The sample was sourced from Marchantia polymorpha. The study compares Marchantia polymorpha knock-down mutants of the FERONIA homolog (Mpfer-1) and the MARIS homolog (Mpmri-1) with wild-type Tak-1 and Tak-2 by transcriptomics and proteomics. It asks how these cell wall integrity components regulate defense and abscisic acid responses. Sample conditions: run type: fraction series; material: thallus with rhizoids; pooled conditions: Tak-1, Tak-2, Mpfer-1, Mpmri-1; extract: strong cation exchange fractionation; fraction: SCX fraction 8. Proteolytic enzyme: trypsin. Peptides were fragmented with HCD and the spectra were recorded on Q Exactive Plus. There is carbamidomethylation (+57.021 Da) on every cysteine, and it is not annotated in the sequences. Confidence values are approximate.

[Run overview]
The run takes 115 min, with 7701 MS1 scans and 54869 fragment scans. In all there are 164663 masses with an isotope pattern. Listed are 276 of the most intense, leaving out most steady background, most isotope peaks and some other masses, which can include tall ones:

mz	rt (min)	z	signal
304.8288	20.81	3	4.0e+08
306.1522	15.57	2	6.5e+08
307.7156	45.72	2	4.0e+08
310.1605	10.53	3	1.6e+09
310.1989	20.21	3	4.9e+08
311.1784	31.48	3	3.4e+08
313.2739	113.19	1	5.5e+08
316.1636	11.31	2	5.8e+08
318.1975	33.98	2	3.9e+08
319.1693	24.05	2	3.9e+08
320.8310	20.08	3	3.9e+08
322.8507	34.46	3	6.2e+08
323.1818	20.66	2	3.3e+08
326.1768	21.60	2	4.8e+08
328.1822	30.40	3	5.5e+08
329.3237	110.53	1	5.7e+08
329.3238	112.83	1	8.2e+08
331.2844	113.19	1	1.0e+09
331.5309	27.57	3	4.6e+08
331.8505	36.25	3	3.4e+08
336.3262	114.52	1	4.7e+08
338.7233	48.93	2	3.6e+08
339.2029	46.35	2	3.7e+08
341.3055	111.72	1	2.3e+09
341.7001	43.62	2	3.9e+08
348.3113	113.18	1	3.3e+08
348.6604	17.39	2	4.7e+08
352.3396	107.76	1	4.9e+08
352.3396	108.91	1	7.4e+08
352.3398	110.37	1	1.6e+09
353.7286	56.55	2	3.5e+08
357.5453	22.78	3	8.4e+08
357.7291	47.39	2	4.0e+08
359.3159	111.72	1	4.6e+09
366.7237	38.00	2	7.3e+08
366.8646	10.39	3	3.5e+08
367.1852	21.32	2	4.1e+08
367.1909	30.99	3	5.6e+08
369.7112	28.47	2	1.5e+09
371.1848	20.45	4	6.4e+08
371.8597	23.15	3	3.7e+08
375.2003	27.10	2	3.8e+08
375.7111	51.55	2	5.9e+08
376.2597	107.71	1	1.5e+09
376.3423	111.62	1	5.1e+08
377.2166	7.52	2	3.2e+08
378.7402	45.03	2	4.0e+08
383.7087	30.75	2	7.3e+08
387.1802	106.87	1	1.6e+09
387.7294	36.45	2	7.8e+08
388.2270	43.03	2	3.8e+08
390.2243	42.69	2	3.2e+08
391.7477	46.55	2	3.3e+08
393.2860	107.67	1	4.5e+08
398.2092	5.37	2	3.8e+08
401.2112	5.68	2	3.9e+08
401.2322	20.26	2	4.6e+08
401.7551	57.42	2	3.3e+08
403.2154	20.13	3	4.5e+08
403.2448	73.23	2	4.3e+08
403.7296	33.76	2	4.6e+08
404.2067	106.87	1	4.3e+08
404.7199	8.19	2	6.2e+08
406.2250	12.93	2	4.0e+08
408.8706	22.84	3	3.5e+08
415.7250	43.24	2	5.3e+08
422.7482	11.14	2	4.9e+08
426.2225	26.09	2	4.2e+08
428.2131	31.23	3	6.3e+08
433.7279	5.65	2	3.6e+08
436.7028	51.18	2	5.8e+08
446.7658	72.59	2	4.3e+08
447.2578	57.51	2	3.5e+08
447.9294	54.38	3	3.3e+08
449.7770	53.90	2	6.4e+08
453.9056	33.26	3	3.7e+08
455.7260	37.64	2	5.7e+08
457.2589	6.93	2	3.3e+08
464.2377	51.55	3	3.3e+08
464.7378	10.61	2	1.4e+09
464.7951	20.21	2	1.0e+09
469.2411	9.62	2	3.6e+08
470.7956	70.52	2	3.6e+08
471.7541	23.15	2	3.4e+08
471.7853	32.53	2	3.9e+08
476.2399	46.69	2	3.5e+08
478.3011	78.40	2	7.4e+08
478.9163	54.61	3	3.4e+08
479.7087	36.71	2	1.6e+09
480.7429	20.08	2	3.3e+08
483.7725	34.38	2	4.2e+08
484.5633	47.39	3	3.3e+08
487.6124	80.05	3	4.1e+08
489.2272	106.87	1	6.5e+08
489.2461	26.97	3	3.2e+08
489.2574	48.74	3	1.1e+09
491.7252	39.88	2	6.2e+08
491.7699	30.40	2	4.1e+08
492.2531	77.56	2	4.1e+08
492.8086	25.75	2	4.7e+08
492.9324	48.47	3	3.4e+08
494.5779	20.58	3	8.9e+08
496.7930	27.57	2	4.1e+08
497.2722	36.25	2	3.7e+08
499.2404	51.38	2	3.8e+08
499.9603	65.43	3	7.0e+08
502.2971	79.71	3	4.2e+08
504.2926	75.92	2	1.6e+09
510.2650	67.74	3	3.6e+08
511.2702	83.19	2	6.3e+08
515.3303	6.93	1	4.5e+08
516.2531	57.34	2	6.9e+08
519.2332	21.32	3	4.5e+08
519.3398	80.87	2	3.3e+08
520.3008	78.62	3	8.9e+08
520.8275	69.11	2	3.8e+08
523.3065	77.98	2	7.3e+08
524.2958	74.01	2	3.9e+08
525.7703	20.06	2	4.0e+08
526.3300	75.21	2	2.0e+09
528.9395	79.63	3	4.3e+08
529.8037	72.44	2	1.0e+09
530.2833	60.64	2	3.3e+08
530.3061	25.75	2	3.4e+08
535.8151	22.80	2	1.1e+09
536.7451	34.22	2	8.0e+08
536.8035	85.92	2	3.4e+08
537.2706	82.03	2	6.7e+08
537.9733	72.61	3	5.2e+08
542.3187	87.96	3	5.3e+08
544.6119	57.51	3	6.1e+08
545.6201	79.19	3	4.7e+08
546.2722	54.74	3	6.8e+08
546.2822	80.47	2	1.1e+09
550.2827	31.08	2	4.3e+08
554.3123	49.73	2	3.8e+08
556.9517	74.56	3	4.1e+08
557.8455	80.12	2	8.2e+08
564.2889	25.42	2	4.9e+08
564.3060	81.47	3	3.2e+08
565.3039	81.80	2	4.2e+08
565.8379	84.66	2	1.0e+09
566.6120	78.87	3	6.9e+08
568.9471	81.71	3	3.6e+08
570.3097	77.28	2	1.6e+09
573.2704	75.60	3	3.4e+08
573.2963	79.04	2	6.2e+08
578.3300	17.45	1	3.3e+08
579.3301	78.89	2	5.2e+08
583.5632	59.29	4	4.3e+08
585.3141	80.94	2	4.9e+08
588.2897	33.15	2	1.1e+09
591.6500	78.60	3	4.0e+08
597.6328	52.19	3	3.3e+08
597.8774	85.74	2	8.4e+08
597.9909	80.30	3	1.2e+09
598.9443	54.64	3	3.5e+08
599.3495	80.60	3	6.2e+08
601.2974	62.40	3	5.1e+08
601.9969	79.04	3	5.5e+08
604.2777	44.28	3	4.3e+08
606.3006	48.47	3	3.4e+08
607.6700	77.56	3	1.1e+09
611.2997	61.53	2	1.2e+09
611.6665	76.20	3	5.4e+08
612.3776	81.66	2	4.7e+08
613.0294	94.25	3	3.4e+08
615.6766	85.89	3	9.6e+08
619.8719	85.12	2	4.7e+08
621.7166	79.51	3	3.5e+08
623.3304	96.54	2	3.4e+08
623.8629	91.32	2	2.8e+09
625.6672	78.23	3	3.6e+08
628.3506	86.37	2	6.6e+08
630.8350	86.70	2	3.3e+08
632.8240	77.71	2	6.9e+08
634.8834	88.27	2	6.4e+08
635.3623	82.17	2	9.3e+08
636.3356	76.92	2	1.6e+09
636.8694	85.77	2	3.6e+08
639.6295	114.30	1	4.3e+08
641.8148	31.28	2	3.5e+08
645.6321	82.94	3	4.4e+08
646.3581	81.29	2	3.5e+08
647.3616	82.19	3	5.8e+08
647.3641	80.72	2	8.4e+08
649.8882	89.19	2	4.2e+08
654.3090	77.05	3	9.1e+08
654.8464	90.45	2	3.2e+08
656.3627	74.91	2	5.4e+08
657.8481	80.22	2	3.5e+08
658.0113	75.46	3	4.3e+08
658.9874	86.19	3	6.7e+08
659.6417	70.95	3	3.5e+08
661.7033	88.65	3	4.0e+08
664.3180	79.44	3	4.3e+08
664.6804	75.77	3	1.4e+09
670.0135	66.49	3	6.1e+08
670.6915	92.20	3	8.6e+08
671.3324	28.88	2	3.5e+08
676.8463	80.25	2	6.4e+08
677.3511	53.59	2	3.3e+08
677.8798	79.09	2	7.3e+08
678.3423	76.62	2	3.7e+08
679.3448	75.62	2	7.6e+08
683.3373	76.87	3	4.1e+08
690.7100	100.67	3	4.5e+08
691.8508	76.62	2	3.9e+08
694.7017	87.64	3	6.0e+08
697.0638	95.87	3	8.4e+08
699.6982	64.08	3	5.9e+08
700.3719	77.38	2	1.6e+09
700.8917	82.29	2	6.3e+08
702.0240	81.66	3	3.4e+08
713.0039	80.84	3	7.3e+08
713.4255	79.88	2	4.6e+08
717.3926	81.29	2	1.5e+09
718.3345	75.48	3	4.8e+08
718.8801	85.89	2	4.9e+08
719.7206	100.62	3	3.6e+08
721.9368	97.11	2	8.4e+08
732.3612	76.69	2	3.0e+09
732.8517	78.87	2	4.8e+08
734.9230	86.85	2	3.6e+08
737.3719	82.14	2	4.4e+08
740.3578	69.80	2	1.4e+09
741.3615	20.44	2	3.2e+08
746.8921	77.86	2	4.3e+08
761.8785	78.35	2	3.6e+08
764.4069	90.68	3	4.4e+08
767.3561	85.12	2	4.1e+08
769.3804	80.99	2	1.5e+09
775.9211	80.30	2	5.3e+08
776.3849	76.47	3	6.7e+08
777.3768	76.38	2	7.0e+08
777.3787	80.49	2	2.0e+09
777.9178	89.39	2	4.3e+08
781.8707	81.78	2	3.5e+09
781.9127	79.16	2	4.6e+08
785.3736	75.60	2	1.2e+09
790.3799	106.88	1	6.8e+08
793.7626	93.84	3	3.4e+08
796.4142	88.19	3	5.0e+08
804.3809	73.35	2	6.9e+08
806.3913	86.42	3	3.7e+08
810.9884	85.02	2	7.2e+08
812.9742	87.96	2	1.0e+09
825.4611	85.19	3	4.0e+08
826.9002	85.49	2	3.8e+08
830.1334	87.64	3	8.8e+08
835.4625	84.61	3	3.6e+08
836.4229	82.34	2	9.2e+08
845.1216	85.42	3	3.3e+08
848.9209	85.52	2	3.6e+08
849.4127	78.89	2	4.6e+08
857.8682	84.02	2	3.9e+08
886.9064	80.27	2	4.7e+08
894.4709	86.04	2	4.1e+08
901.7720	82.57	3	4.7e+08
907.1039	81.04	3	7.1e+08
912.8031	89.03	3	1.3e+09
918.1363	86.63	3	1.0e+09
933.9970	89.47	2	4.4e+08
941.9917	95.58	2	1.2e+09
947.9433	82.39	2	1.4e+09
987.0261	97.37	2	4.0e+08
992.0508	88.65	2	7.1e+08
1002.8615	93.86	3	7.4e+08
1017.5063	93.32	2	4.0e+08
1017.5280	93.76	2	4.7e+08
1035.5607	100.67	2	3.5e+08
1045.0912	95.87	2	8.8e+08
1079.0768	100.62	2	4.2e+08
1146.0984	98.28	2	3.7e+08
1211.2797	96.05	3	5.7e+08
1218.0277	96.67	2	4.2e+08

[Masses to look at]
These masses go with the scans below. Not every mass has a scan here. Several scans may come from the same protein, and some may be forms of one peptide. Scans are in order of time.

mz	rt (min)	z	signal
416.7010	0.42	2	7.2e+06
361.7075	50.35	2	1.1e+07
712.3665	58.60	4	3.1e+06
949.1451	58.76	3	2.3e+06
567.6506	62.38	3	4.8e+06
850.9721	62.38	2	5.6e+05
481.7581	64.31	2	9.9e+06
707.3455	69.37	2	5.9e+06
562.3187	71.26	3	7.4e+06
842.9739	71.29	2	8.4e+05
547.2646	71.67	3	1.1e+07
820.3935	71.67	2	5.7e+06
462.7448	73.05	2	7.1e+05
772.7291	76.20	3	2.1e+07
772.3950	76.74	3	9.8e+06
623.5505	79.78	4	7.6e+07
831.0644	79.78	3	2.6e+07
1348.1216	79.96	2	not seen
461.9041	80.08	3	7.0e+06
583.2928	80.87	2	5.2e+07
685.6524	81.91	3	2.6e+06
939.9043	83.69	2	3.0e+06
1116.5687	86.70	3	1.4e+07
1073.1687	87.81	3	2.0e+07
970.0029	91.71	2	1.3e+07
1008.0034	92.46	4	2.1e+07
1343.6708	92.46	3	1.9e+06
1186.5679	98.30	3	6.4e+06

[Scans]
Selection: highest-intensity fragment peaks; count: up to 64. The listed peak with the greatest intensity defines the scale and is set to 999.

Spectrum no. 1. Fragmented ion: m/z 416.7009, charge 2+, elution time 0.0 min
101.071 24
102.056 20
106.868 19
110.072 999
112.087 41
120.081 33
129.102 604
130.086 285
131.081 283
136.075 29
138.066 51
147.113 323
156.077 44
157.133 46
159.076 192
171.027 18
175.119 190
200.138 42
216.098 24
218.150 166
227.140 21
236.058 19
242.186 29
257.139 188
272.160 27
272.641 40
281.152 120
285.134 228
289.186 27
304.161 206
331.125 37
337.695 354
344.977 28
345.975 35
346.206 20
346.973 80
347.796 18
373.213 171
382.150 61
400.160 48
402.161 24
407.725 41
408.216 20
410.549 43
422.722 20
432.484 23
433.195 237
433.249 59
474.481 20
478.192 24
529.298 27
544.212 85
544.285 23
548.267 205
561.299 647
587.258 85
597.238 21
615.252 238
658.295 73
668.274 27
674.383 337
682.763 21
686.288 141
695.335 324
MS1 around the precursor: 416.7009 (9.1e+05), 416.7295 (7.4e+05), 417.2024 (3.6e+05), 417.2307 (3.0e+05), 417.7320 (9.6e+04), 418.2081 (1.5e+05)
Interpreted peaks:
imm. H 110.072
y1-H2O 129.102
y7 695.335
y1 147.113
y1-NH3 130.086
b6 615.252
b2 285.134
y6 548.267
a2 257.139
y2 218.150
b7 686.288
a6 587.258
b5 544.212
a7 658.295
b3-H2O 382.150
b3 400.160
y2-H2O 200.138
internal DSGA 331.125
imm. F 120.081
y3-NH3 272.160
b7-H2O 668.274
y3 289.186
internal SGA 216.098
b6-H2O 597.238
y4 346.206
Ranked matches: {"HFDSGAAK": 0.99}
From: aspartate carbamoyltransferase (AXG93_1275s1060, A0A176VPE6)

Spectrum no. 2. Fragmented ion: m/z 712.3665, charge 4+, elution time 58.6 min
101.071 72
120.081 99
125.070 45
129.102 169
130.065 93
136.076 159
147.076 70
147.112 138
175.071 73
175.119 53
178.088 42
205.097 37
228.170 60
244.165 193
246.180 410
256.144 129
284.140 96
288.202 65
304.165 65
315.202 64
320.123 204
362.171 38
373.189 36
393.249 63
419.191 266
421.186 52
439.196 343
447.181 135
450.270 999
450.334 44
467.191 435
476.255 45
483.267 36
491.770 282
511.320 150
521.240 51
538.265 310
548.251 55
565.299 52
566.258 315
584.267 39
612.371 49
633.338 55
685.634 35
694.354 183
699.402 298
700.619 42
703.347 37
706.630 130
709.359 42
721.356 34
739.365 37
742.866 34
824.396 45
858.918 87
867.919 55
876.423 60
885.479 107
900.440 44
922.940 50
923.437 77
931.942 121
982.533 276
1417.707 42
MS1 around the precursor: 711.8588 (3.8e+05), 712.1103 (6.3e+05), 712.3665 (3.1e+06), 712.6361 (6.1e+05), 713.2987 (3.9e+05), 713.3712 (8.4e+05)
Interpreted peaks:
y7 699.402
y9 2+ 491.770
y9 982.533
y2 244.165
y1-H2O 129.102
imm. Y 136.076
y5 511.320
y1 147.112
b5 447.181
b18 2+ 931.942
y8 885.479
b17-H2O 2+ 858.918
b18-NH3 2+ 923.437
b2 175.071
imm. Q 101.071
a2 147.076
y3 315.202
b17 2+ 867.919
b18-H2O 2+ 922.940
y6 612.371
b16 2+ 824.396
b9 900.440
b15 2+ 742.866
Ranked matches: {"SSSNAPLKDQKPSGSYSQPWSTPVAPK via the M+2 peak": 0.90}
From: Uncharacterized protein (AXG93_891s1010, A0A176VLT1)

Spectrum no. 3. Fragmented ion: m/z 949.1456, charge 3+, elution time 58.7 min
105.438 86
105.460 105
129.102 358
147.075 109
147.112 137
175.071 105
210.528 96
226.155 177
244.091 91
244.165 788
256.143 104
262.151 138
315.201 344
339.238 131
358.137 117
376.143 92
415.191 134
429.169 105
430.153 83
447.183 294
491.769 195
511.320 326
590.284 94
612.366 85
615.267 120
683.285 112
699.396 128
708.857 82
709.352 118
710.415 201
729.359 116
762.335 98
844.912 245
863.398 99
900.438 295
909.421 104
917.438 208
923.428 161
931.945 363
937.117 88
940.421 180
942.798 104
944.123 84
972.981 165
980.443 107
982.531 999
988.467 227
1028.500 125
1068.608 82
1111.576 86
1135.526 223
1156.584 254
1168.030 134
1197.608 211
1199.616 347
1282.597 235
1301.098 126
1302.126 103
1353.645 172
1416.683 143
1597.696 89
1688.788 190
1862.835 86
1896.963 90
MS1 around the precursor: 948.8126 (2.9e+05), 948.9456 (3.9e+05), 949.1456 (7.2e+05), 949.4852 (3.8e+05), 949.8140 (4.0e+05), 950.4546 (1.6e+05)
Interpreted peaks:
y9 982.531
y2 244.165
b18 2+ 931.945
y1-H2O 129.102
y22 2+ 1199.616
y3 315.201
y5 511.320
b9 900.438
b5 447.183
b11 1156.584
y16 2+ 844.912
y11 1197.608
internal PLKDQK 710.415
y9 2+ 491.769
y2-H2O 226.155
y18 2+ 972.981
b18-NH3 2+ 923.428
y1 147.112
internal PLK 339.238
y7 699.396
b10 1028.500
b4-H2O 358.137
a2 147.075
b5-H2O 429.169
b2 175.071
precursor-H2O 3+ 942.798
b4 376.143
b3-H2O 244.091
y6 612.366
b5-NH3 430.153
Ranked matches: {"SSSNAPLKDQKPSGSYSQPWSTPVAPK via the M+1 peak": 0.99}
From: Uncharacterized protein (AXG93_891s1010, A0A176VLT1)

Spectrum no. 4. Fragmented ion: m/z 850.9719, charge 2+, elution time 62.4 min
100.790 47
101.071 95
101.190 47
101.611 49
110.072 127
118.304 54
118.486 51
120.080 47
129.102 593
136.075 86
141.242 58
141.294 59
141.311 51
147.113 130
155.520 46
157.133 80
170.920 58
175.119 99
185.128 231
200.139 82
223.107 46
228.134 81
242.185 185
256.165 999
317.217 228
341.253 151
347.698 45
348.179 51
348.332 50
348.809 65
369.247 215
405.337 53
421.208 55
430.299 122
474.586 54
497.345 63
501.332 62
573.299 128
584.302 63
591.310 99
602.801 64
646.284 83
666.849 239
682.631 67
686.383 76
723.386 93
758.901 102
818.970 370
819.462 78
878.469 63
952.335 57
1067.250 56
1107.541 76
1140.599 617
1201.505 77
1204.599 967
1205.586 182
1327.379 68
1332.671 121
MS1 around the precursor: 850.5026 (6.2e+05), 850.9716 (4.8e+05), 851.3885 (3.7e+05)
Interpreted peaks:
b3 256.165
y10 1204.599
y10-CH4SO 1140.599
precursor-CH4SO 2+ 818.970
y11 2+ 666.849
b2 185.128
b4 369.247
internal LK 242.185
a4 341.253
y11 1332.671
y13 2+ 758.901
y1 175.119
imm. Q 101.071
y12 2+ 723.386
a2 157.133
y9 1107.541
y10 2+ 602.801
y7 878.469
b5 497.345
Ranked matches: {"AIALKPNDTTLIM[Oxidation]QR": 0.99}
From: Uncharacterized protein (AXG93_891s1010, A0A176VLT1)

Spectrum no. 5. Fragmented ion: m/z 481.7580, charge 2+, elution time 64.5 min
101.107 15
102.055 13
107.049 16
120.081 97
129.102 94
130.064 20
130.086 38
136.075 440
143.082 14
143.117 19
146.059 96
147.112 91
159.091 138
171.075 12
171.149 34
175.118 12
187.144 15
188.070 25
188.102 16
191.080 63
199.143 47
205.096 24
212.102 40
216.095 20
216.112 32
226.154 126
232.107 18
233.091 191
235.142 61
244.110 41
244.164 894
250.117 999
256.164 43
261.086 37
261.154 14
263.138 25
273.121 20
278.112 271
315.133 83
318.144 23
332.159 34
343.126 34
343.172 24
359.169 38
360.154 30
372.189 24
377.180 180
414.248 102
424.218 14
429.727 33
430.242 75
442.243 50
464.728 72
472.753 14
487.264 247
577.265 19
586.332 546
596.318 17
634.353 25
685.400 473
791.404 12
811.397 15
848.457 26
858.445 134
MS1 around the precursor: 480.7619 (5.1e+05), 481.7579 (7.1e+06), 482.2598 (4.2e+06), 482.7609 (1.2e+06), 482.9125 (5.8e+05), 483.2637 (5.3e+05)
Interpreted peaks:
a2 250.117
y2 244.164
y5 586.332
y6 685.400
imm. Y 136.075
b2 278.112
y4 487.264
b3 377.180
imm. W 159.091
y2-H2O 226.154
y1-H2O 129.102
y1 147.112
y3 430.242
internal YV-CO 235.142
internal VVGW 442.243
internal VV 199.143
internal VVG 256.164
y1-NH3 130.086
b3-H2O 359.169
b2-NH3 261.086
internal VV-CO 171.149
b3-NH3 360.154
y7 848.457
internal YV 263.138
internal VGW 343.172
imm. K 101.107
precursor-H2O 2+ 472.753
Ranked matches: {"NYVVGWPK": 0.99}
From: Enoyl reductase (ER) domain-containing protein (Mp_1g20080, A0AAF6AS50)

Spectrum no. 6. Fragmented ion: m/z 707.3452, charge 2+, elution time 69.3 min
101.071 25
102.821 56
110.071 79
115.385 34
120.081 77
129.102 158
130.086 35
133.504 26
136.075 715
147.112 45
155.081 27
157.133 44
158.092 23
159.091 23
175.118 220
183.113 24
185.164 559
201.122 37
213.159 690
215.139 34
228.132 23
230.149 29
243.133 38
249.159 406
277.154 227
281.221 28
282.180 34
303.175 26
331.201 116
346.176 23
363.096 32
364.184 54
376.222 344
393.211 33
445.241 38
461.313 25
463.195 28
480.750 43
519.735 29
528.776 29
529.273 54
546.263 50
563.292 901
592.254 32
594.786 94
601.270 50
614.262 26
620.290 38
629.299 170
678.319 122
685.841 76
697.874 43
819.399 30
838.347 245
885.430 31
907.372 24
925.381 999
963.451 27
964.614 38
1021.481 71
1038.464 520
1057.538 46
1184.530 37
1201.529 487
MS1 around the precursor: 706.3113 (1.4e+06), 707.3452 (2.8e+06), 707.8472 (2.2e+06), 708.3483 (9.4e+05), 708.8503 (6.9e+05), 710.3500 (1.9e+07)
Interpreted peaks:
y7 925.381
y4 563.292
imm. Y 136.075
b2 213.159
a2 185.164
y8 1038.464
y9 1201.529
internal LY-CO 249.159
b3 376.222
y6 838.347
internal LY 277.154
y1 175.118
y5 678.319
internal YLS 364.184
y4-NH3 546.263
y9 2+ 601.270
internal LS 201.122
internal SCD 363.096
y8 2+ 519.735
y7 2+ 463.195
y2 303.175
imm. Q 101.071
y7-H2O 907.372
internal LS-H2O 183.113
y1-NH3 158.092
internal YLS-H2O 346.176
Ranked matches: {"VLYLSCDPYQR": 0.99}
From: Enoyl reductase (ER) domain-containing protein (Mp_1g20080, A0AAF6AS50)

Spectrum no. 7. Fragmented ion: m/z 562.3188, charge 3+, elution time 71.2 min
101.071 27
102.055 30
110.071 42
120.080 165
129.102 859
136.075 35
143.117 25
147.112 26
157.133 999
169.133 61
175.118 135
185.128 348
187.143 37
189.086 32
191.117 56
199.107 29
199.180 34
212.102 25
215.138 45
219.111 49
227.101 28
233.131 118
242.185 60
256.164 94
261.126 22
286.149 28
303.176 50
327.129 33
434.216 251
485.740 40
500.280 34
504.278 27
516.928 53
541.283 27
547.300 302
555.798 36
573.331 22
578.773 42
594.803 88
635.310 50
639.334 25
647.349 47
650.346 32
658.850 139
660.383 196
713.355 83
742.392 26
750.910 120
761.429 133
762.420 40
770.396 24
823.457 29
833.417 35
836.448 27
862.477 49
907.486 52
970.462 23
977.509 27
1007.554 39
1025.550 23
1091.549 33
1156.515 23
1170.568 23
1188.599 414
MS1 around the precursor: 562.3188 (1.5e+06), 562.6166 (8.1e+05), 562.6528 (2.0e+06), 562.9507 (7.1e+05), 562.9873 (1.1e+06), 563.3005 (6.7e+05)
Against scan 4, this peptide measures about 15.99 Da lighter. The peaks in common include that scan's b2, b3 and y1. Shifted by that mass, divided by the ion's charge: that scan's y7 to 862.477, y9 to 1091.549, y10 to 1188.599, y10 2+ to 594.803, y11 2+ to 658.850.
Interpreted peaks:
a2 157.133
y10 1188.599
b2 185.128
y4 547.300
y3 434.216
y5 660.383
y11 2+ 658.850
y1 175.118
y6 761.429
y13 2+ 750.910
b3 256.164
y10 2+ 594.803
internal LK 242.185
b9-NH3 907.486
y2 303.176
y7 862.477
internal TL 215.138
b10-H2O 1007.554
internal TL-CO 187.143
y9 1091.549
internal PND 327.129
b8 823.457
y2-NH3 286.149
imm. Q 101.071
b10-H2O 2+ 504.278
y8 977.509
y13-NH3 2+ 742.392
internal PN 212.102
b10 1025.550
Ranked matches: {"AIALKPNDTTLIMQR": 0.99}
From: Uncharacterized protein (AXG93_891s1010, A0A176VLT1)

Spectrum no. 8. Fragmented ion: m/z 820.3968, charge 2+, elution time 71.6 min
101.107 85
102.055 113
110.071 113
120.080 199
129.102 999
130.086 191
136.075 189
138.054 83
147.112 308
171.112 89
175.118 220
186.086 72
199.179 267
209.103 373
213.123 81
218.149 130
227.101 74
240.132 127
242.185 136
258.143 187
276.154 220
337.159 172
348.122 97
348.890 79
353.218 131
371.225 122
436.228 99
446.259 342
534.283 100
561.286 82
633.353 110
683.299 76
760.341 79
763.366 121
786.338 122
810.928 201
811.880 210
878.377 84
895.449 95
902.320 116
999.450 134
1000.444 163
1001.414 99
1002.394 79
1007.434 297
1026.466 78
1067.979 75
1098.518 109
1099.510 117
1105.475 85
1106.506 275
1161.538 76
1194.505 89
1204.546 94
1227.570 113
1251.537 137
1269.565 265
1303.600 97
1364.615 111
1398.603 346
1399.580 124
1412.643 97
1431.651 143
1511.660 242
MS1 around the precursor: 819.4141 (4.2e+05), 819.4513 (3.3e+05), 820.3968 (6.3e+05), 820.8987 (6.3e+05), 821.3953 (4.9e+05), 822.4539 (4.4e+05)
Interpreted peaks:
y1-H2O 129.102
y12 1398.603
y4 446.259
y1 147.112
y9 1007.434
y10 1106.506
y11 1269.565
y2 276.154
precursor-NH3 2+ 811.880
y1-NH3 130.086
imm. Y 136.075
y2-H2O 258.143
b11 1251.537
b2 242.185
b3-H2O 353.218
b3 371.225
y7 763.366
imm. E 102.055
b12 1364.615
b5 633.353
b4 534.283
a1 101.107
y8 878.377
y5 561.286
Ranked matches: {"KLEYVEDMADGIEK": 0.99}
From: Enoyl reductase (ER) domain-containing protein (Mp_1g20080, A0AAF6AS50)

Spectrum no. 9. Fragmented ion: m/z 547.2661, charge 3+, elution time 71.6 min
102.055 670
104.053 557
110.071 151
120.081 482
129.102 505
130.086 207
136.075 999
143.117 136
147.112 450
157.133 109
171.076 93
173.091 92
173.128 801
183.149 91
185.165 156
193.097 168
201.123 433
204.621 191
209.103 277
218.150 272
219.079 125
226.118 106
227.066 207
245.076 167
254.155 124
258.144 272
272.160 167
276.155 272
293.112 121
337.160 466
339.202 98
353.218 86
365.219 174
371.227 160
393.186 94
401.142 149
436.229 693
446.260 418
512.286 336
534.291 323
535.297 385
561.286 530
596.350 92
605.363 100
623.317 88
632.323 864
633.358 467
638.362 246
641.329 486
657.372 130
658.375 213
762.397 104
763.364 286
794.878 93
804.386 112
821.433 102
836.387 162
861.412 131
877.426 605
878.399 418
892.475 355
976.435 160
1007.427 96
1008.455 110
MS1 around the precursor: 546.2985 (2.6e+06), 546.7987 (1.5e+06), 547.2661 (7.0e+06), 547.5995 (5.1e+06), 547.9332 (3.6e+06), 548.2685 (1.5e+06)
The same neutral mass as scan 8, at another charge and at about the same time. Shared peaks include scan 8's b4, b5, y1, y2, y4, y5, y7 and y9.
Interpreted peaks:
imm. Y 136.075
y6 632.323
imm. E 102.055
b7 877.426
imm. M 104.053
y5 561.286
y1-H2O 129.102
b5 633.358
y1 147.112
y4 446.260
b4 534.291
y7 763.364
y2-H2O 258.144
y2 276.155
y1-NH3 130.086
internal ED-H2O 227.066
internal ED 245.076
b3 371.227
internal EY 293.112
b6 762.397
a5 605.363
y9 1007.427
b3-H2O 353.218
Ranked matches: {"KLEYVEDMADGIEK": 0.99}
From: Enoyl reductase (ER) domain-containing protein (Mp_1g20080, A0AAF6AS50)

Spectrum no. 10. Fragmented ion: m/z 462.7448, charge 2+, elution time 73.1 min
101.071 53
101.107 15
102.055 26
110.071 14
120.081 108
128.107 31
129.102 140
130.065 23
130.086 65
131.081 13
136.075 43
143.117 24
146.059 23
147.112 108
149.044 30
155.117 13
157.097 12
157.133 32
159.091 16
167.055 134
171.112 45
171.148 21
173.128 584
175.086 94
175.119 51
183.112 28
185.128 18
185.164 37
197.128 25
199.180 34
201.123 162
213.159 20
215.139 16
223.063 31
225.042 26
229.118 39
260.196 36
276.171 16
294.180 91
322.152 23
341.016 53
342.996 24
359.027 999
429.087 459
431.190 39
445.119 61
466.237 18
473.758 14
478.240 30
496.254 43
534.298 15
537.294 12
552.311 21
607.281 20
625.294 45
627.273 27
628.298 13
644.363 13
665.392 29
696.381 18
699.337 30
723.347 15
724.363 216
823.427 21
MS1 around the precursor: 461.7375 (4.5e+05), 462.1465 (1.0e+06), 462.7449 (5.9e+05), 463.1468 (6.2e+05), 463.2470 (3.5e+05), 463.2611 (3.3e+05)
Interpreted peaks:
a2 173.128
y5 724.363
b2 201.123
y1-H2O 129.102
y1 147.112
imm. F 120.081
y2 294.180
y1-NH3 130.086
y4 625.294
y3 496.254
internal VEW[Oxidation] 431.190
y3-H2O 478.240
b2-H2O 183.112
imm. E 102.055
y6 823.427
y4-H2O 607.281
y2-H2O 276.171
imm. W 159.091
imm. K 101.107
Ranked matches: {"TVVEW[Oxidation]FK": 0.90}
From: Enoyl reductase (ER) domain-containing protein (Mp_1g20080, A0AAF6AS50)

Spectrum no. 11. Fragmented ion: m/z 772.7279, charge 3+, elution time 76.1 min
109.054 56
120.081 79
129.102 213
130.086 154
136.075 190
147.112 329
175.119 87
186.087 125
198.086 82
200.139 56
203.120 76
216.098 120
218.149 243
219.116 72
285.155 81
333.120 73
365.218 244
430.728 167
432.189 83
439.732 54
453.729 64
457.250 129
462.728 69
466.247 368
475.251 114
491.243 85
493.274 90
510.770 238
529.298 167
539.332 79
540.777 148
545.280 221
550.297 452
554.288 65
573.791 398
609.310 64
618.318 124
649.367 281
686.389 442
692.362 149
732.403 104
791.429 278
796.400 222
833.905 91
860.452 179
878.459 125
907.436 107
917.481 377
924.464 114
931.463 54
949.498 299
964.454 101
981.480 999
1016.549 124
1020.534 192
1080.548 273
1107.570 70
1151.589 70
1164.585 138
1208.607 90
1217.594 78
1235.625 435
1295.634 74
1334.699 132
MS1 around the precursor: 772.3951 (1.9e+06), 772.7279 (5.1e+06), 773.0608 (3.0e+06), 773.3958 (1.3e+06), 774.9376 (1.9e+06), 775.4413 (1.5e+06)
Interpreted peaks:
y9 981.480
y5 550.297
b13 1235.625
b12-H2O 2+ 573.791
y9-CH4SO 917.481
b9-H2O 2+ 466.247
y1 147.112
b9 949.498
y6 649.367
b7 791.429
y10 1080.548
y3 365.218
y2 218.149
b10 2+ 510.770
y7 796.400
b11-H2O 2+ 545.280
y1-H2O 129.102
b10 1020.534
imm. Y 136.075
b8-H2O 860.452
b8-H2O 2+ 430.728
b5 529.298
y1-NH3 130.086
b6 692.362
y10 2+ 540.777
b12 1164.585
b14 1334.699
internal GQ 186.087
b8 878.459
b13 2+ 618.318
y10-CH4SO 1016.549
internal ASG 216.098
b9 2+ 475.251
y8 924.464
y8-NH3 907.436
y7-CH4SO 732.403
y9-NH3 964.454
b17 2+ 833.905
y4 493.274
y12 1208.607
y9 2+ 491.243
internal VGQM[Oxidation] 432.189
internal ASG-H2O 198.086
internal VGQ 285.155
imm. F 120.081
y13 1295.634
internal GQM[Oxidation] 333.120
b11 1107.570
y11 1151.589
y8 2+ 462.728
b11 2+ 554.288
b13-H2O 2+ 609.310
y2-H2O 200.139
b8 2+ 439.732
Ranked matches: {"KGETIYVSAASGAVGQM[Oxidation]VGQFAK via the M+1 peak": 0.99}
From: Enoyl reductase (ER) domain-containing protein (Mp_1g20080, A0AAF6AS50)

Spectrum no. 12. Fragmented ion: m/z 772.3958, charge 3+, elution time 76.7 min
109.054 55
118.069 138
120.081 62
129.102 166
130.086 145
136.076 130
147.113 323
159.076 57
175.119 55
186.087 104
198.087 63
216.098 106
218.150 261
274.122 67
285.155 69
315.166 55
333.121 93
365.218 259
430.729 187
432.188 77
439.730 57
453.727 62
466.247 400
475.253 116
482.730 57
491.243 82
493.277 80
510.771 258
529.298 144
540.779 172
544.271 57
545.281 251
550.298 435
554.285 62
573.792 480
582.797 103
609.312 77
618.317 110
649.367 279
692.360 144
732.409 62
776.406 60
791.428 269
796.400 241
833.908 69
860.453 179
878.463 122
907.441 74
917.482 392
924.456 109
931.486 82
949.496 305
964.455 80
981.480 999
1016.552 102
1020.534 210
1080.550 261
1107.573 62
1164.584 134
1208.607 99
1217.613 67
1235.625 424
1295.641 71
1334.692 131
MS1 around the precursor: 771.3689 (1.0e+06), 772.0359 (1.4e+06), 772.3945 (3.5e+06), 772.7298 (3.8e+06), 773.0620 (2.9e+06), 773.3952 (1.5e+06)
Interpreted peaks:
y9 981.480
b12-H2O 2+ 573.792
y5 550.298
b13 1235.625
b9-H2O 2+ 466.247
y9-CH4SO 917.482
y1 147.113
b9 949.496
y6 649.367
b7 791.428
y2 218.150
y10 1080.550
y3 365.218
b10 2+ 510.771
b11-H2O 2+ 545.281
y7 796.400
b10 1020.534
b8-H2O 2+ 430.729
b8-H2O 860.453
y10 2+ 540.779
y1-H2O 129.102
y1-NH3 130.086
b5 529.298
b6 692.360
b12 1164.584
b14 1334.692
imm. Y 136.076
b8 878.463
b9 2+ 475.253
b13 2+ 618.317
y8 924.456
internal ASG 216.098
internal GQ 186.087
b12 2+ 582.797
y10-CH4SO 1016.552
y12 1208.607
internal GQM[Oxidation] 333.121
y9 2+ 491.243
b9-H2O 931.486
y4 493.277
y9-NH3 964.455
internal VGQM[Oxidation] 432.188
b13-H2O 2+ 609.312
y8-NH3 907.441
y13 1295.641
b17 2+ 833.908
internal VGQ 285.155
b13-H2O 1217.613
internal ASG-H2O 198.087
b11 2+ 554.285
imm. F 120.081
b11 1107.573
internal SA 159.076
b8 2+ 439.730
y9-NH3 2+ 482.730
b3 315.166
Ranked matches: {"KGETIYVSAASGAVGQM[Oxidation]VGQFAK": 0.99}
From: Enoyl reductase (ER) domain-containing protein (Mp_1g20080, A0AAF6AS50)

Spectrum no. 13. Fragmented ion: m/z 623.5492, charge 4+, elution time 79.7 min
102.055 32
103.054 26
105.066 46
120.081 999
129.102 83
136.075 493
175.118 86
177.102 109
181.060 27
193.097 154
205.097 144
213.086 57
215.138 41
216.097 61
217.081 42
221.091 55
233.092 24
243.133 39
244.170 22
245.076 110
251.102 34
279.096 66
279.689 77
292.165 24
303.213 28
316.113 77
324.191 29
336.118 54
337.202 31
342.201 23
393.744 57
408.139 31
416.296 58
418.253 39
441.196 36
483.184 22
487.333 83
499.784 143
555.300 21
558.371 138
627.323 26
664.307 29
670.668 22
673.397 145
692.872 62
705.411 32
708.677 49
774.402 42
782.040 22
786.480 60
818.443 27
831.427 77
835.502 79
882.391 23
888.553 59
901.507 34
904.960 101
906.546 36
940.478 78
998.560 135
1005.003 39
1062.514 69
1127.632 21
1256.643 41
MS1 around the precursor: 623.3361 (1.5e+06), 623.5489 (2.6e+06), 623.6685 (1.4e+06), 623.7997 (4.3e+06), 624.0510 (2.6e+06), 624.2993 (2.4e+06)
Interpreted peaks:
imm. F 120.081
imm. Y 136.075
internal GY-CO 193.097
y6 673.397
b2 205.097
y9 2+ 499.784
y5 558.371
y9 998.560
internal DE 245.076
a2 177.102
y15 2+ 904.960
y1 175.118
y4 487.333
y16 2+ 940.478
internal DEA 316.113
y14 2+ 831.427
y5 2+ 279.689
y18 2+ 1062.514
internal YD 279.096
y12 2+ 692.872
y7 786.480
y3 416.296
internal PD 213.086
y7 2+ 393.744
internal GY 221.091
internal GYD 336.118
y18 3+ 708.677
internal DE-CO 217.081
y13 2+ 774.402
y11 1256.643
y17 2+ 1005.003
internal PDLD 441.196
y8 901.507
internal YD-CO 251.102
imm. E 102.055
internal YDE 408.139
y6 2+ 337.202
y2 303.213
y16 3+ 627.323
internal YK 292.165
b4 483.184
y20 3+ 782.040
y4 2+ 244.170
y10-H2O 2+ 555.300
Ranked matches: {"FGYDEAFNYKEEPDLDAALKR": 0.99}
From: Enoyl reductase (ER) domain-containing protein (Mp_1g20080, A0AAF6AS50)

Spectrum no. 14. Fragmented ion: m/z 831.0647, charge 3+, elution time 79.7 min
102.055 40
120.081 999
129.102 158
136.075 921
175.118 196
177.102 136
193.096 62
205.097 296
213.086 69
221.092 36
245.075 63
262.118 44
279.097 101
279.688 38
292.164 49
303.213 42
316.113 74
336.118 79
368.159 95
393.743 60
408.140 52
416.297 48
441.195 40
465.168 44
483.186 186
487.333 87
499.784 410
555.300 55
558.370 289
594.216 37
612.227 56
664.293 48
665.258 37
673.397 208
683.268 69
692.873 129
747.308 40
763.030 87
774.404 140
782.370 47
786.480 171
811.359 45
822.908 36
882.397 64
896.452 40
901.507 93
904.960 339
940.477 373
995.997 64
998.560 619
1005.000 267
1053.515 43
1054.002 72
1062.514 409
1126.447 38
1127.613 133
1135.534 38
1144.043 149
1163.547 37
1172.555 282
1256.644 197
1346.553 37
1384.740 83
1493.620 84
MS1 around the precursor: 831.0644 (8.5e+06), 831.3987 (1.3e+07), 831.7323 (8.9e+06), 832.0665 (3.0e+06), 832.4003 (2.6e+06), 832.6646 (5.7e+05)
The same neutral mass as scan 13, in a different charge state and at about the same time. Recurring here: that scan's y9 2+, y11, y12 2+, y13 2+, y15 2+, y16 2+, y17 2+ and y18 2+.
Interpreted peaks:
imm. F 120.081
imm. Y 136.075
y9 998.560
y9 2+ 499.784
y18 2+ 1062.514
y16 2+ 940.477
y15 2+ 904.960
b2 205.097
y5 558.370
y20 2+ 1172.555
y17 2+ 1005.000
y6 673.397
y11 1256.644
y1 175.118
b4 483.186
y7 786.480
y19 2+ 1144.043
y13 2+ 774.404
a2 177.102
y12 2+ 692.873
internal YD 279.097
b3 368.159
y8 901.507
y19 3+ 763.030
y4 487.333
b12 1493.620
y12 1384.740
internal GYD 336.118
internal DEA 316.113
y18-NH3 2+ 1054.002
b6 683.268
internal PD 213.086
y17-H2O 2+ 995.997
internal DE 245.075
internal GY-CO 193.096
y7 2+ 393.743
b5 612.227
y10-H2O 2+ 555.300
internal YDE 408.140
internal YK 292.164
y3 416.297
internal FN 262.118
y18-H2O 2+ 1053.515
y2 303.213
imm. E 102.055
internal PDLD 441.195
y15-NH3 2+ 896.452
b12 2+ 747.308
y19-NH3 2+ 1135.534
y5 2+ 279.688
b5-H2O 594.216
y20-H2O 2+ 1163.547
b11-H2O 1346.553
b6-H2O 665.258
y14-NH3 2+ 822.908
internal GY 221.092
Ranked matches: {"FGYDEAFNYKEEPDLDAALKR": 0.99}
From: Enoyl reductase (ER) domain-containing protein (Mp_1g20080, A0AAF6AS50)

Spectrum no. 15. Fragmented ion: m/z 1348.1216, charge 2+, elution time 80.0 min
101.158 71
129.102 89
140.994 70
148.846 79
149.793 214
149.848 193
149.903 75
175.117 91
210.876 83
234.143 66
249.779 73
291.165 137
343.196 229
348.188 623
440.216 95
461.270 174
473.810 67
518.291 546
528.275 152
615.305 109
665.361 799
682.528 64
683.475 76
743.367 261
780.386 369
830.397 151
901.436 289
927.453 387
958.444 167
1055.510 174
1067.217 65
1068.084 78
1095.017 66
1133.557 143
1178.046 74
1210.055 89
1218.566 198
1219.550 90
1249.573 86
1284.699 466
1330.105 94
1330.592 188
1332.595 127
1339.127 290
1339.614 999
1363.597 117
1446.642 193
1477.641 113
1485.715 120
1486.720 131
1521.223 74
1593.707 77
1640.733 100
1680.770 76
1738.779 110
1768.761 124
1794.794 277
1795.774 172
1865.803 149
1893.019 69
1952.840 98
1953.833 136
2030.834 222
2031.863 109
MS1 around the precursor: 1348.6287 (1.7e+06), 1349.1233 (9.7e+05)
Interpreted peaks:
precursor-NH3 2+ 1339.614
y7 665.361
y4 348.188
y6 518.291
y9 927.453
y8 780.386
precursor-H2O 2+ 1339.127
b9 901.436
y17 1794.794
b7 743.367
b3 343.196
b19 2030.834
y11 1218.566
y13 1446.642
y10 1055.510
y5 461.270
b10 958.444
b5 528.275
b8 830.397
y18 1865.803
y3 291.165
y19 13C 1953.833
y12 1332.595
b17 1768.761
b14 1363.597
b15 1477.641
b6 615.305
b16 1640.733
y19 1952.840
b4-NH3 440.216
y1-H2O 129.102
b13 1249.573
y14 1593.707
y15 1680.770
y2 234.143
Ranked matches: {"KVDNASQSAGGSFNNYQFDFGLGGSK": 0.99}
From: Uncharacterized protein (AXG93_891s1010, A0A176VLT1)

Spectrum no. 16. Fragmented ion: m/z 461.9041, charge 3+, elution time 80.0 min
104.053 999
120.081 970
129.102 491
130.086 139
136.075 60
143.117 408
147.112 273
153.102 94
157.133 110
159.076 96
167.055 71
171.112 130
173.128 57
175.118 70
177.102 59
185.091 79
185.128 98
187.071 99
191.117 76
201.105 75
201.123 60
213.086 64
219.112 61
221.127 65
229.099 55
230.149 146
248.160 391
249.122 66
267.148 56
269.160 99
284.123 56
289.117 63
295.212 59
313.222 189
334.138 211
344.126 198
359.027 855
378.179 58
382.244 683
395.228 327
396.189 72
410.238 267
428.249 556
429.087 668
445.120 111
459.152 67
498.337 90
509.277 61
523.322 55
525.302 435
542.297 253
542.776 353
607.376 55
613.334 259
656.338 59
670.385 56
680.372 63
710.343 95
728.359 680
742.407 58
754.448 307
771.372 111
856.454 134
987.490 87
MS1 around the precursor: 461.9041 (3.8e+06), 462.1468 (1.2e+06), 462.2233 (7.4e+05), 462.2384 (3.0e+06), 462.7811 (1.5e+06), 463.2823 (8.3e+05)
Interpreted peaks:
imm. M 104.053
imm. F 120.081
y6 728.359
b4 428.249
y1-H2O 129.102
b5 525.302
y2 248.160
y3 395.228
y1 147.112
b4-H2O 410.238
y5 613.334
y4 542.297
internal DAF 334.138
internal DPM 344.126
b3 313.222
y2-H2O 230.149
y1-NH3 130.086
b7 771.372
internal IA-CO 157.133
internal AD 187.071
internal IA 185.128
internal AD-CO 159.076
y6-H2O 710.343
internal DP-CO 185.091
internal AF-CO 191.117
internal PM-CO 201.105
internal FFT 396.189
internal DPMD 459.152
internal FT 249.122
internal FT-CO 221.127
internal DP 213.086
internal AF 219.112
b3-H2O 295.212
b6 656.338
internal FFT-H2O 378.179
internal ADP 284.123
internal PM 229.099
Ranked matches: {"KIADPMDAFFTK": 0.99}
From: Uncharacterized protein (AXG93_891s1010, A0A176VLT1)

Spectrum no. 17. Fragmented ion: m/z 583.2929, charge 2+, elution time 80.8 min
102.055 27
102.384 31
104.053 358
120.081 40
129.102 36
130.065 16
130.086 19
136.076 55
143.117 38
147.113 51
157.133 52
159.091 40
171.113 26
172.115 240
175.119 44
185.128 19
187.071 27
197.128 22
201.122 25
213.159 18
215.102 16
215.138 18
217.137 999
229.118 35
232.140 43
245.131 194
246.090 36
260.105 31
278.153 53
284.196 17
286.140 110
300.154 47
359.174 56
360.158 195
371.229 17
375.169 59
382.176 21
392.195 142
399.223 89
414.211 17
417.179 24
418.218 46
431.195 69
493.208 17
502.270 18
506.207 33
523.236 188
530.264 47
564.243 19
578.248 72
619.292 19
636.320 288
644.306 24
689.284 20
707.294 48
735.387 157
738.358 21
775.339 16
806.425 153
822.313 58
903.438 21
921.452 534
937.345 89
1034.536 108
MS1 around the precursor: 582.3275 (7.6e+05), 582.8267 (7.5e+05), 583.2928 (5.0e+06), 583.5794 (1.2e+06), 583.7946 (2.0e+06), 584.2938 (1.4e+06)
Interpreted peaks:
a2 217.137
y8 921.452
imm. M 104.053
y5 636.320
b3 360.158
b2 245.131
y4 523.236
y6 735.387
y7 806.425
y3 392.195
internal DAV 286.140
y9 1034.536
internal LDAV 399.223
b4 431.195
y3-NH3 375.169
internal LMN 359.174
y2 278.153
y1 147.113
internal LDA 300.154
b5 530.264
internal AV-CO 143.117
y1-H2O 129.102
internal MN 246.090
internal LD 229.118
y4-NH3 506.207
internal DA 187.071
internal AV 171.113
internal LD-CO 201.122
y8-H2O 903.438
y5-NH3 619.292
y1-NH3 130.086
a5 502.270
internal VL 213.159
internal AVL 284.196
Ranked matches: {"MLDAVLMNMK": 0.99}
From: Enoyl reductase (ER) domain-containing protein (Mp_1g20080, A0AAF6AS50)

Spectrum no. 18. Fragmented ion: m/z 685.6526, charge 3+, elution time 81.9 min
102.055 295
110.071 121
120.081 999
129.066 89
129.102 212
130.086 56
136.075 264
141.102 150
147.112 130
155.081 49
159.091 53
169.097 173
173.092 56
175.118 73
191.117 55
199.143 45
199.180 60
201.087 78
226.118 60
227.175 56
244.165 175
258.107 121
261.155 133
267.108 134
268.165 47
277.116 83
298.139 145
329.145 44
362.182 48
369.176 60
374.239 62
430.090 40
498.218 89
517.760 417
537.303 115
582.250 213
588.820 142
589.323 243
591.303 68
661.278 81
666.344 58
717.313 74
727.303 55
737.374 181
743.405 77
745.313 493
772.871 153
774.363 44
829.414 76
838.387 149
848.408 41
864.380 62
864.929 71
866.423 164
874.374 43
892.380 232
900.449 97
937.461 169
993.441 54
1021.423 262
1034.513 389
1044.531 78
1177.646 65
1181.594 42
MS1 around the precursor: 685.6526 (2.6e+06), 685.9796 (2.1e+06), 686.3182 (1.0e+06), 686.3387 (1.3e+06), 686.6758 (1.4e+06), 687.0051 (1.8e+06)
Interpreted peaks:
imm. F 120.081
b6 745.313
y9 2+ 517.760
y9 1034.513
imm. E 102.055
imm. Y 136.075
b8 1021.423
b7 892.380
b5 582.250
y1-H2O 129.102
y6 737.374
internal PA 169.097
y8 937.461
y7 866.423
internal PA-CO 141.102
internal EPA 298.139
b2 267.108
y2 261.155
y1 147.112
imm. H 110.071
y4 537.303
internal PAEAE 498.218
internal FE 277.116
internal PAEAEY 661.278
internal AE 201.087
y3 374.239
internal PAEA 369.176
y5 666.344
internal AE-CO 173.092
y1-NH3 130.086
b6-H2O 727.303
b3-H2O 362.182
b7-H2O 874.374
y7-H2O 848.408
Ranked matches: {"HELSDYFEPAEAEYLNK": 0.99}
From: Ribosomal protein L46 N-terminal domain-containing protein (AXG93_4448s1110, A0A176VFV7)

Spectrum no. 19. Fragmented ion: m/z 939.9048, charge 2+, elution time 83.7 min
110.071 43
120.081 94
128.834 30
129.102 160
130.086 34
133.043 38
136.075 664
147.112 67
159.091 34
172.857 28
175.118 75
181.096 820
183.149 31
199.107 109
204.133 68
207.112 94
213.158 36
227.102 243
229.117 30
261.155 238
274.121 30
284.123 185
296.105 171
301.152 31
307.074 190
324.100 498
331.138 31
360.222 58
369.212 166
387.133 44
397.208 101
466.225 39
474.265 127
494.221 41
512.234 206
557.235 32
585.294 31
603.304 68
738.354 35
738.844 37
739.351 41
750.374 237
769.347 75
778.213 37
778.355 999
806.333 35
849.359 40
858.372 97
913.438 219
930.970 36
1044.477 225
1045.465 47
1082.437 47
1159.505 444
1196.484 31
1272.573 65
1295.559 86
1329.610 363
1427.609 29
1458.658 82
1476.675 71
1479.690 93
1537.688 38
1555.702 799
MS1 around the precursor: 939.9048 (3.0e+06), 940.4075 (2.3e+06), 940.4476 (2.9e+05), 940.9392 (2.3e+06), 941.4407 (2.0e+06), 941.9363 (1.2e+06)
Interpreted peaks:
y14 2+ 778.355
y14 1555.702
imm. Y 136.075
b2 324.100
y10 1159.505
y12 1329.610
internal PE 227.102
y3 261.155
y7 750.374
y9 1044.477
y8 913.438
internal PEGID 512.234
internal PEG 284.123
a2 296.105
y1-H2O 129.102
y5 474.265
internal PE-CO 199.107
internal PEGI 397.208
y15 2+ 858.372
imm. F 120.081
y13 1458.658
y14-H2O 2+ 769.347
y6 603.304
y2 204.133
y1 147.112
y4 360.222
internal CPE 387.133
y15-H2O 2+ 849.359
imm. C(cam) 133.043
y14-H2O 1537.688
y1-NH3 130.086
y6-H2O 585.294
internal ID 229.117
Ranked matches: {"YCPEGIDMYFENVGGK": 0.99}
From: Enoyl reductase (ER) domain-containing protein (Mp_1g20080, A0AAF6AS50)

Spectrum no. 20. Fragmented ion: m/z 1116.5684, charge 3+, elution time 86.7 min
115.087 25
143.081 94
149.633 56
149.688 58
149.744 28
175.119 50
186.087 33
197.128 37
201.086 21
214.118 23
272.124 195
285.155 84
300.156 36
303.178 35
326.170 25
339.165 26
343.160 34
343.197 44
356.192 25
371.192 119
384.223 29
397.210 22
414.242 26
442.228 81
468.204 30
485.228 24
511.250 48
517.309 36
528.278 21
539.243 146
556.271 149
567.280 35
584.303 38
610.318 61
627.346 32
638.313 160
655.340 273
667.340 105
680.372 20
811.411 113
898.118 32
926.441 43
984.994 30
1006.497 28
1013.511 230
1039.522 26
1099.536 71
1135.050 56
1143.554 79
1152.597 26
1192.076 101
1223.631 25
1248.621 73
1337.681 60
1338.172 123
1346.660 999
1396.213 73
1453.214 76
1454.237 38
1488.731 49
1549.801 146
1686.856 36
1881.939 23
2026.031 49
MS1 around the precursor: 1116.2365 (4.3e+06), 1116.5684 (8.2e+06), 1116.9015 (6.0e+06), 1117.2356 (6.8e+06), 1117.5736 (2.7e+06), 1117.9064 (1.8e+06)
Interpreted peaks:
b7 655.340
y18 2+ 1013.511
b3 272.124
b7-NH3 638.313
b6 556.271
b6-NH3 539.243
y13 1549.801
y25-NH3 2+ 1338.172
b4 371.192
y6 811.411
y22 2+ 1192.076
b2 143.081
internal VAN 285.155
b5 442.228
y23 2+ 1248.621
y26 2+ 1396.213
y20 2+ 1099.536
y25-H2O 2+ 1337.681
y21 2+ 1135.050
y1 175.119
y18 2026.031
a4 343.197
y7 926.441
internal VP 197.128
y4 517.309
internal AEV 300.156
y14 1686.856
y2 303.178
internal AN 186.087
a7 627.346
y17 2+ 984.994
internal VANV 384.223
y9 1152.597
y8 1039.522
a2 115.087
internal INAG 356.192
y10 1223.631
internal NV 214.118
a6 528.278
internal AE 201.086
y5 680.372
Ranked matches: {"AAEVANVPVINAGDGPGQHPTQALLDMYTIQR via the M+1 peak": 0.99}
From: aspartate carbamoyltransferase (AXG93_1275s1060, A0A176VPE6)

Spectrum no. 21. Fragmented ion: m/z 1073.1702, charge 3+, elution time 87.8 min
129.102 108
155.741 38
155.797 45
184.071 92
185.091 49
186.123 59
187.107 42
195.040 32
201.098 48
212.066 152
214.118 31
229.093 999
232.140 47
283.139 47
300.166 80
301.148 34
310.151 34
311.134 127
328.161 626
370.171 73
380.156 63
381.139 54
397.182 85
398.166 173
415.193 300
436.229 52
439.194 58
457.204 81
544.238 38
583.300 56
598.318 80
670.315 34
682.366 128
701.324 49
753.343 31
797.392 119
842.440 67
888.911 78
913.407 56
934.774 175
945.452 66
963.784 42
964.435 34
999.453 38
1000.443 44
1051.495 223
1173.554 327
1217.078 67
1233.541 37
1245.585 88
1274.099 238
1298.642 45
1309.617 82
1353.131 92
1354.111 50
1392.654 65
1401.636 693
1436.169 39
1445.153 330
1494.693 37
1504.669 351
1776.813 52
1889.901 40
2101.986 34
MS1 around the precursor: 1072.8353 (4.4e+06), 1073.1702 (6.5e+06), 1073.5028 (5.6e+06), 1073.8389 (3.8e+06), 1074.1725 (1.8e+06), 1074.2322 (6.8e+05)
Interpreted peaks:
b2 229.093
b3 328.161
y14 1504.669
y29 2+ 1445.153
y22 2+ 1173.554
b4 415.193
y25 2+ 1274.099
y20 2+ 1051.495
b4-NH3 398.166
b2-NH3 212.066
y6 682.366
b3-NH3 311.134
y7 797.392
y27 2+ 1353.131
y24 2+ 1245.585
b4-H2O 397.182
y26 2+ 1309.617
internal PSAGGS 457.204
internal PDISGK 598.318
a3 300.166
y17 2+ 888.911
internal PSAGG 370.171
y23 2+ 1217.078
y18 2+ 945.452
y28-H2O 2+ 1392.654
internal GK 186.123
y5 583.300
y17 1776.813
y4 436.229
internal SP 185.091
a2 201.098
y2 232.140
internal NVS-H2O 283.139
y29 3+ 963.784
internal VS 187.107
y18 1889.901
y29-H2O 2+ 1436.169
y9 999.453
y11 1233.541
y30 2+ 1494.693
y20 2101.986
internal NVS 301.148
b3-H2O 310.151
b7 670.315
internal NV 214.118
Ranked matches: {"NNVSPSAGGSPFPDISGKPSSSFSDDVFGFGR via the M+1 peak": 0.99}
From: Uncharacterized protein (AXG93_891s1010, A0A176VLT1)

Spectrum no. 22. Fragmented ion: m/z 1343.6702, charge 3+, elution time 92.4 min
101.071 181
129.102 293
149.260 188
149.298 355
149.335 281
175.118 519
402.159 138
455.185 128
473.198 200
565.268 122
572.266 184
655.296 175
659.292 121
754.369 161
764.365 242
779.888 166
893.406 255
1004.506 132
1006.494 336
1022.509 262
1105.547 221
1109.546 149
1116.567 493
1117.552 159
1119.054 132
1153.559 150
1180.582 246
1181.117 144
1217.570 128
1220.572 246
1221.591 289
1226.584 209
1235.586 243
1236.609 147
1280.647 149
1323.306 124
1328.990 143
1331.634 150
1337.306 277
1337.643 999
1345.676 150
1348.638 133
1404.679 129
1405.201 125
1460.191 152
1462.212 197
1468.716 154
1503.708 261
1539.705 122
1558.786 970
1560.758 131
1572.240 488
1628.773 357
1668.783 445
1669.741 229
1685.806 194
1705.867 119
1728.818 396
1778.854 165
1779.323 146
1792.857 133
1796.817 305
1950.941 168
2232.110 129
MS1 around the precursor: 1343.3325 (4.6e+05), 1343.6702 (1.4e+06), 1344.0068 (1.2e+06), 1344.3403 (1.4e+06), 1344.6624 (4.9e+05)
Interpreted peaks:
precursor-NH3 3+ 1337.643
y13 1558.786
y1 175.118
y20 2+ 1116.567
y28 2+ 1572.240
b16 1668.783
y29 2+ 1628.773
y8 1006.494
b17 1796.817
precursor-H2O 3+ 1337.306
b10 1022.509
y27 2+ 1503.708
y7 893.406
y10 1220.572
b24 2+ 1235.586
y6 764.365
y9 1105.547
b24-H2O 2+ 1226.584
b5 473.198
b28 2+ 1462.212
b6 572.266
imm. Q 101.071
y17 1950.941
y13 2+ 779.888
b17-H2O 1778.854
b8-H2O 754.369
b14 1468.716
y26 2+ 1460.191
b23-NH3 2+ 1153.559
y11-NH3 1331.634
b11 1109.546
y23 2+ 1280.647
y22-NH3 2+ 1236.609
b4 402.159
y11 1348.638
y15 1792.857
b10-H2O 1004.506
b27 2+ 1404.679
y20 2232.110
b5-H2O 455.185
y4 565.268
b15 1539.705
b7 659.292
y14 1705.867
Ranked matches: {"ASQDAVSILHSTEEAEKPLAGTSFPLQDVLEAQQFDR via the M+1 peak": 0.99}
From: aspartate carbamoyltransferase (AXG93_1275s1060, A0A176VPE6)

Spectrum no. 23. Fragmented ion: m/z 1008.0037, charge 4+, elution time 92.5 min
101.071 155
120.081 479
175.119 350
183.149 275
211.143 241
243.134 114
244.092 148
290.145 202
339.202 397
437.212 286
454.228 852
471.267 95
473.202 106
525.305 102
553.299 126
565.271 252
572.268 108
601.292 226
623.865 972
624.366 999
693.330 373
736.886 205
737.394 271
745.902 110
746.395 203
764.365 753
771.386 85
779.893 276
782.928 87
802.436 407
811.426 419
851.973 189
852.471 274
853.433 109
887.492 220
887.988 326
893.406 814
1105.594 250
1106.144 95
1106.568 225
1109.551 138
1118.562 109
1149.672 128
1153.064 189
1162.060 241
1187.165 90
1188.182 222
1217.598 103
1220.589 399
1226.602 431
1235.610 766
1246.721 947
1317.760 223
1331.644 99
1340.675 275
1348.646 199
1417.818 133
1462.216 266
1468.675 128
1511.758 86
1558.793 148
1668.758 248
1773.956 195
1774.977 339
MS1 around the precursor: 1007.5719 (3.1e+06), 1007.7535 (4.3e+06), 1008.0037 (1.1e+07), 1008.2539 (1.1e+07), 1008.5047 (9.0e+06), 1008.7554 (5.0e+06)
Interpreted peaks:
internal PLQD 454.228
y7 893.406
b24 2+ 1235.610
y6 764.365
imm. F 120.081
b24-H2O 2+ 1226.602
y10 1220.589
internal PLQ 339.202
y5 693.330
y1 175.119
y3 437.212
y13 2+ 779.893
internal PL-CO 183.149
b26 2+ 1340.675
b28 2+ 1462.216
y4 565.271
b16 1668.758
b23 2+ 1162.060
internal PL 211.143
y2 290.145
y11 1348.646
b23-H2O 2+ 1153.064
imm. Q 101.071
internal QD 244.092
y13 1558.793
b11 1109.551
b14 1468.675
internal PLQDV 553.299
internal LE 243.134
b22 2+ 1118.562
y14 2+ 853.433
b6 572.268
b5 473.202
y11-NH3 1331.644
b29 2+ 1511.758
y13-NH3 2+ 771.386
Ranked matches: {"ASQDAVSILHSTEEAEKPLAGTSFPLQDVLEAQQFDR via the M+1 peak": 0.99}
From: aspartate carbamoyltransferase (AXG93_1275s1060, A0A176VPE6)

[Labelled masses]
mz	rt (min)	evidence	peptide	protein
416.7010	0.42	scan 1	HFDSGAAK	aspartate carbamoyltransferase (A0A176VPE6)
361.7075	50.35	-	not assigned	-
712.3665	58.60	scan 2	SSSNAPLKDQKPSGSYSQPWSTPVAPK via the M+2 peak	Uncharacterized protein (A0A176VLT1)
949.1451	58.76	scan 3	SSSNAPLKDQKPSGSYSQPWSTPVAPK via the M+1 peak	Uncharacterized protein (A0A176VLT1)
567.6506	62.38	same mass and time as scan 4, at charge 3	AIALKPNDTTLIM[Oxidation]QR	Uncharacterized protein (A0A176VLT1)
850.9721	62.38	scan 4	AIALKPNDTTLIM[Oxidation]QR	Uncharacterized protein (A0A176VLT1)
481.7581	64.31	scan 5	NYVVGWPK	Enoyl reductase (ER) domain-containing protein (A0AAF6AS50)
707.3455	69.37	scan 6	VLYLSCDPYQR	Enoyl reductase (ER) domain-containing protein (A0AAF6AS50)
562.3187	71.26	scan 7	AIALKPNDTTLIMQR	Uncharacterized protein (A0A176VLT1)
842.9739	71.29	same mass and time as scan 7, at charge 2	AIALKPNDTTLIMQR	Uncharacterized protein (A0A176VLT1)
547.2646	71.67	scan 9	KLEYVEDMADGIEK	Enoyl reductase (ER) domain-containing protein (A0AAF6AS50)
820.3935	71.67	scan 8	KLEYVEDMADGIEK	Enoyl reductase (ER) domain-containing protein (A0AAF6AS50)
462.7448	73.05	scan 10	TVVEW[Oxidation]FK	Enoyl reductase (ER) domain-containing protein (A0AAF6AS50)
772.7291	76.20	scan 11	KGETIYVSAASGAVGQM[Oxidation]VGQFAK via the M+1 peak	Enoyl reductase (ER) domain-containing protein (A0AAF6AS50)
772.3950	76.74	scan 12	KGETIYVSAASGAVGQM[Oxidation]VGQFAK	Enoyl reductase (ER) domain-containing protein (A0AAF6AS50)
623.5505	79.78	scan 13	FGYDEAFNYKEEPDLDAALKR	Enoyl reductase (ER) domain-containing protein (A0AAF6AS50)
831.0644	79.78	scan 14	FGYDEAFNYKEEPDLDAALKR	Enoyl reductase (ER) domain-containing protein (A0AAF6AS50)
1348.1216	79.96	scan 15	KVDNASQSAGGSFNNYQFDFGLGGSK	Uncharacterized protein (A0A176VLT1)
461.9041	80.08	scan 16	KIADPMDAFFTK	Uncharacterized protein (A0A176VLT1)
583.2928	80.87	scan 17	MLDAVLMNMK	Enoyl reductase (ER) domain-containing protein (A0AAF6AS50)
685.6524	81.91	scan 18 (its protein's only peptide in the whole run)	HELSDYFEPAEAEYLNK	Ribosomal protein L46 N-terminal domain-containing protein (A0A176VFV7) (rests on one peptide)
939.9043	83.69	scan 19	YCPEGIDMYFENVGGK	Enoyl reductase (ER) domain-containing protein (A0AAF6AS50)
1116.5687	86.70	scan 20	AAEVANVPVINAGDGPGQHPTQALLDMYTIQR via the M+1 peak	aspartate carbamoyltransferase (A0A176VPE6)
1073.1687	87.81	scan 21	NNVSPSAGGSPFPDISGKPSSSFSDDVFGFGR via the M+1 peak	Uncharacterized protein (A0A176VLT1)
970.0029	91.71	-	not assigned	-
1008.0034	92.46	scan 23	ASQDAVSILHSTEEAEKPLAGTSFPLQDVLEAQQFDR via the M+1 peak	aspartate carbamoyltransferase (A0A176VPE6)
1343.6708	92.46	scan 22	ASQDAVSILHSTEEAEKPLAGTSFPLQDVLEAQQFDR via the M+1 peak	aspartate carbamoyltransferase (A0A176VPE6)
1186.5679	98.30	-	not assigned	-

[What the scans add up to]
- Scans 1, 20, 22 and 23: 3 peptides of aspartate carbamoyltransferase (AXG93_1275s1060, A0A176VPE6). These scans cover residues 60-96, 191-198 and 200-231 of its 393 residues.
- Scans 2, 3, 4, 7, 15, 16 and 21: 5 peptides of Uncharacterized protein (AXG93_891s1010, A0A176VLT1). These scans cover residues 3-55, 228-259, 334-345 and 466-480 of its 587 residues.
- Scans 5, 6, 8, 9, 10, 11, 12, 13, 14, 17 and 19: 8 peptides of Enoyl reductase (ER) domain-containing protein (Mp_1g20080, A0AAF6AS50). These scans cover residues 75-82, 108-118, 211-233, 256-302, 355-361 and 364-377 of its 401 residues.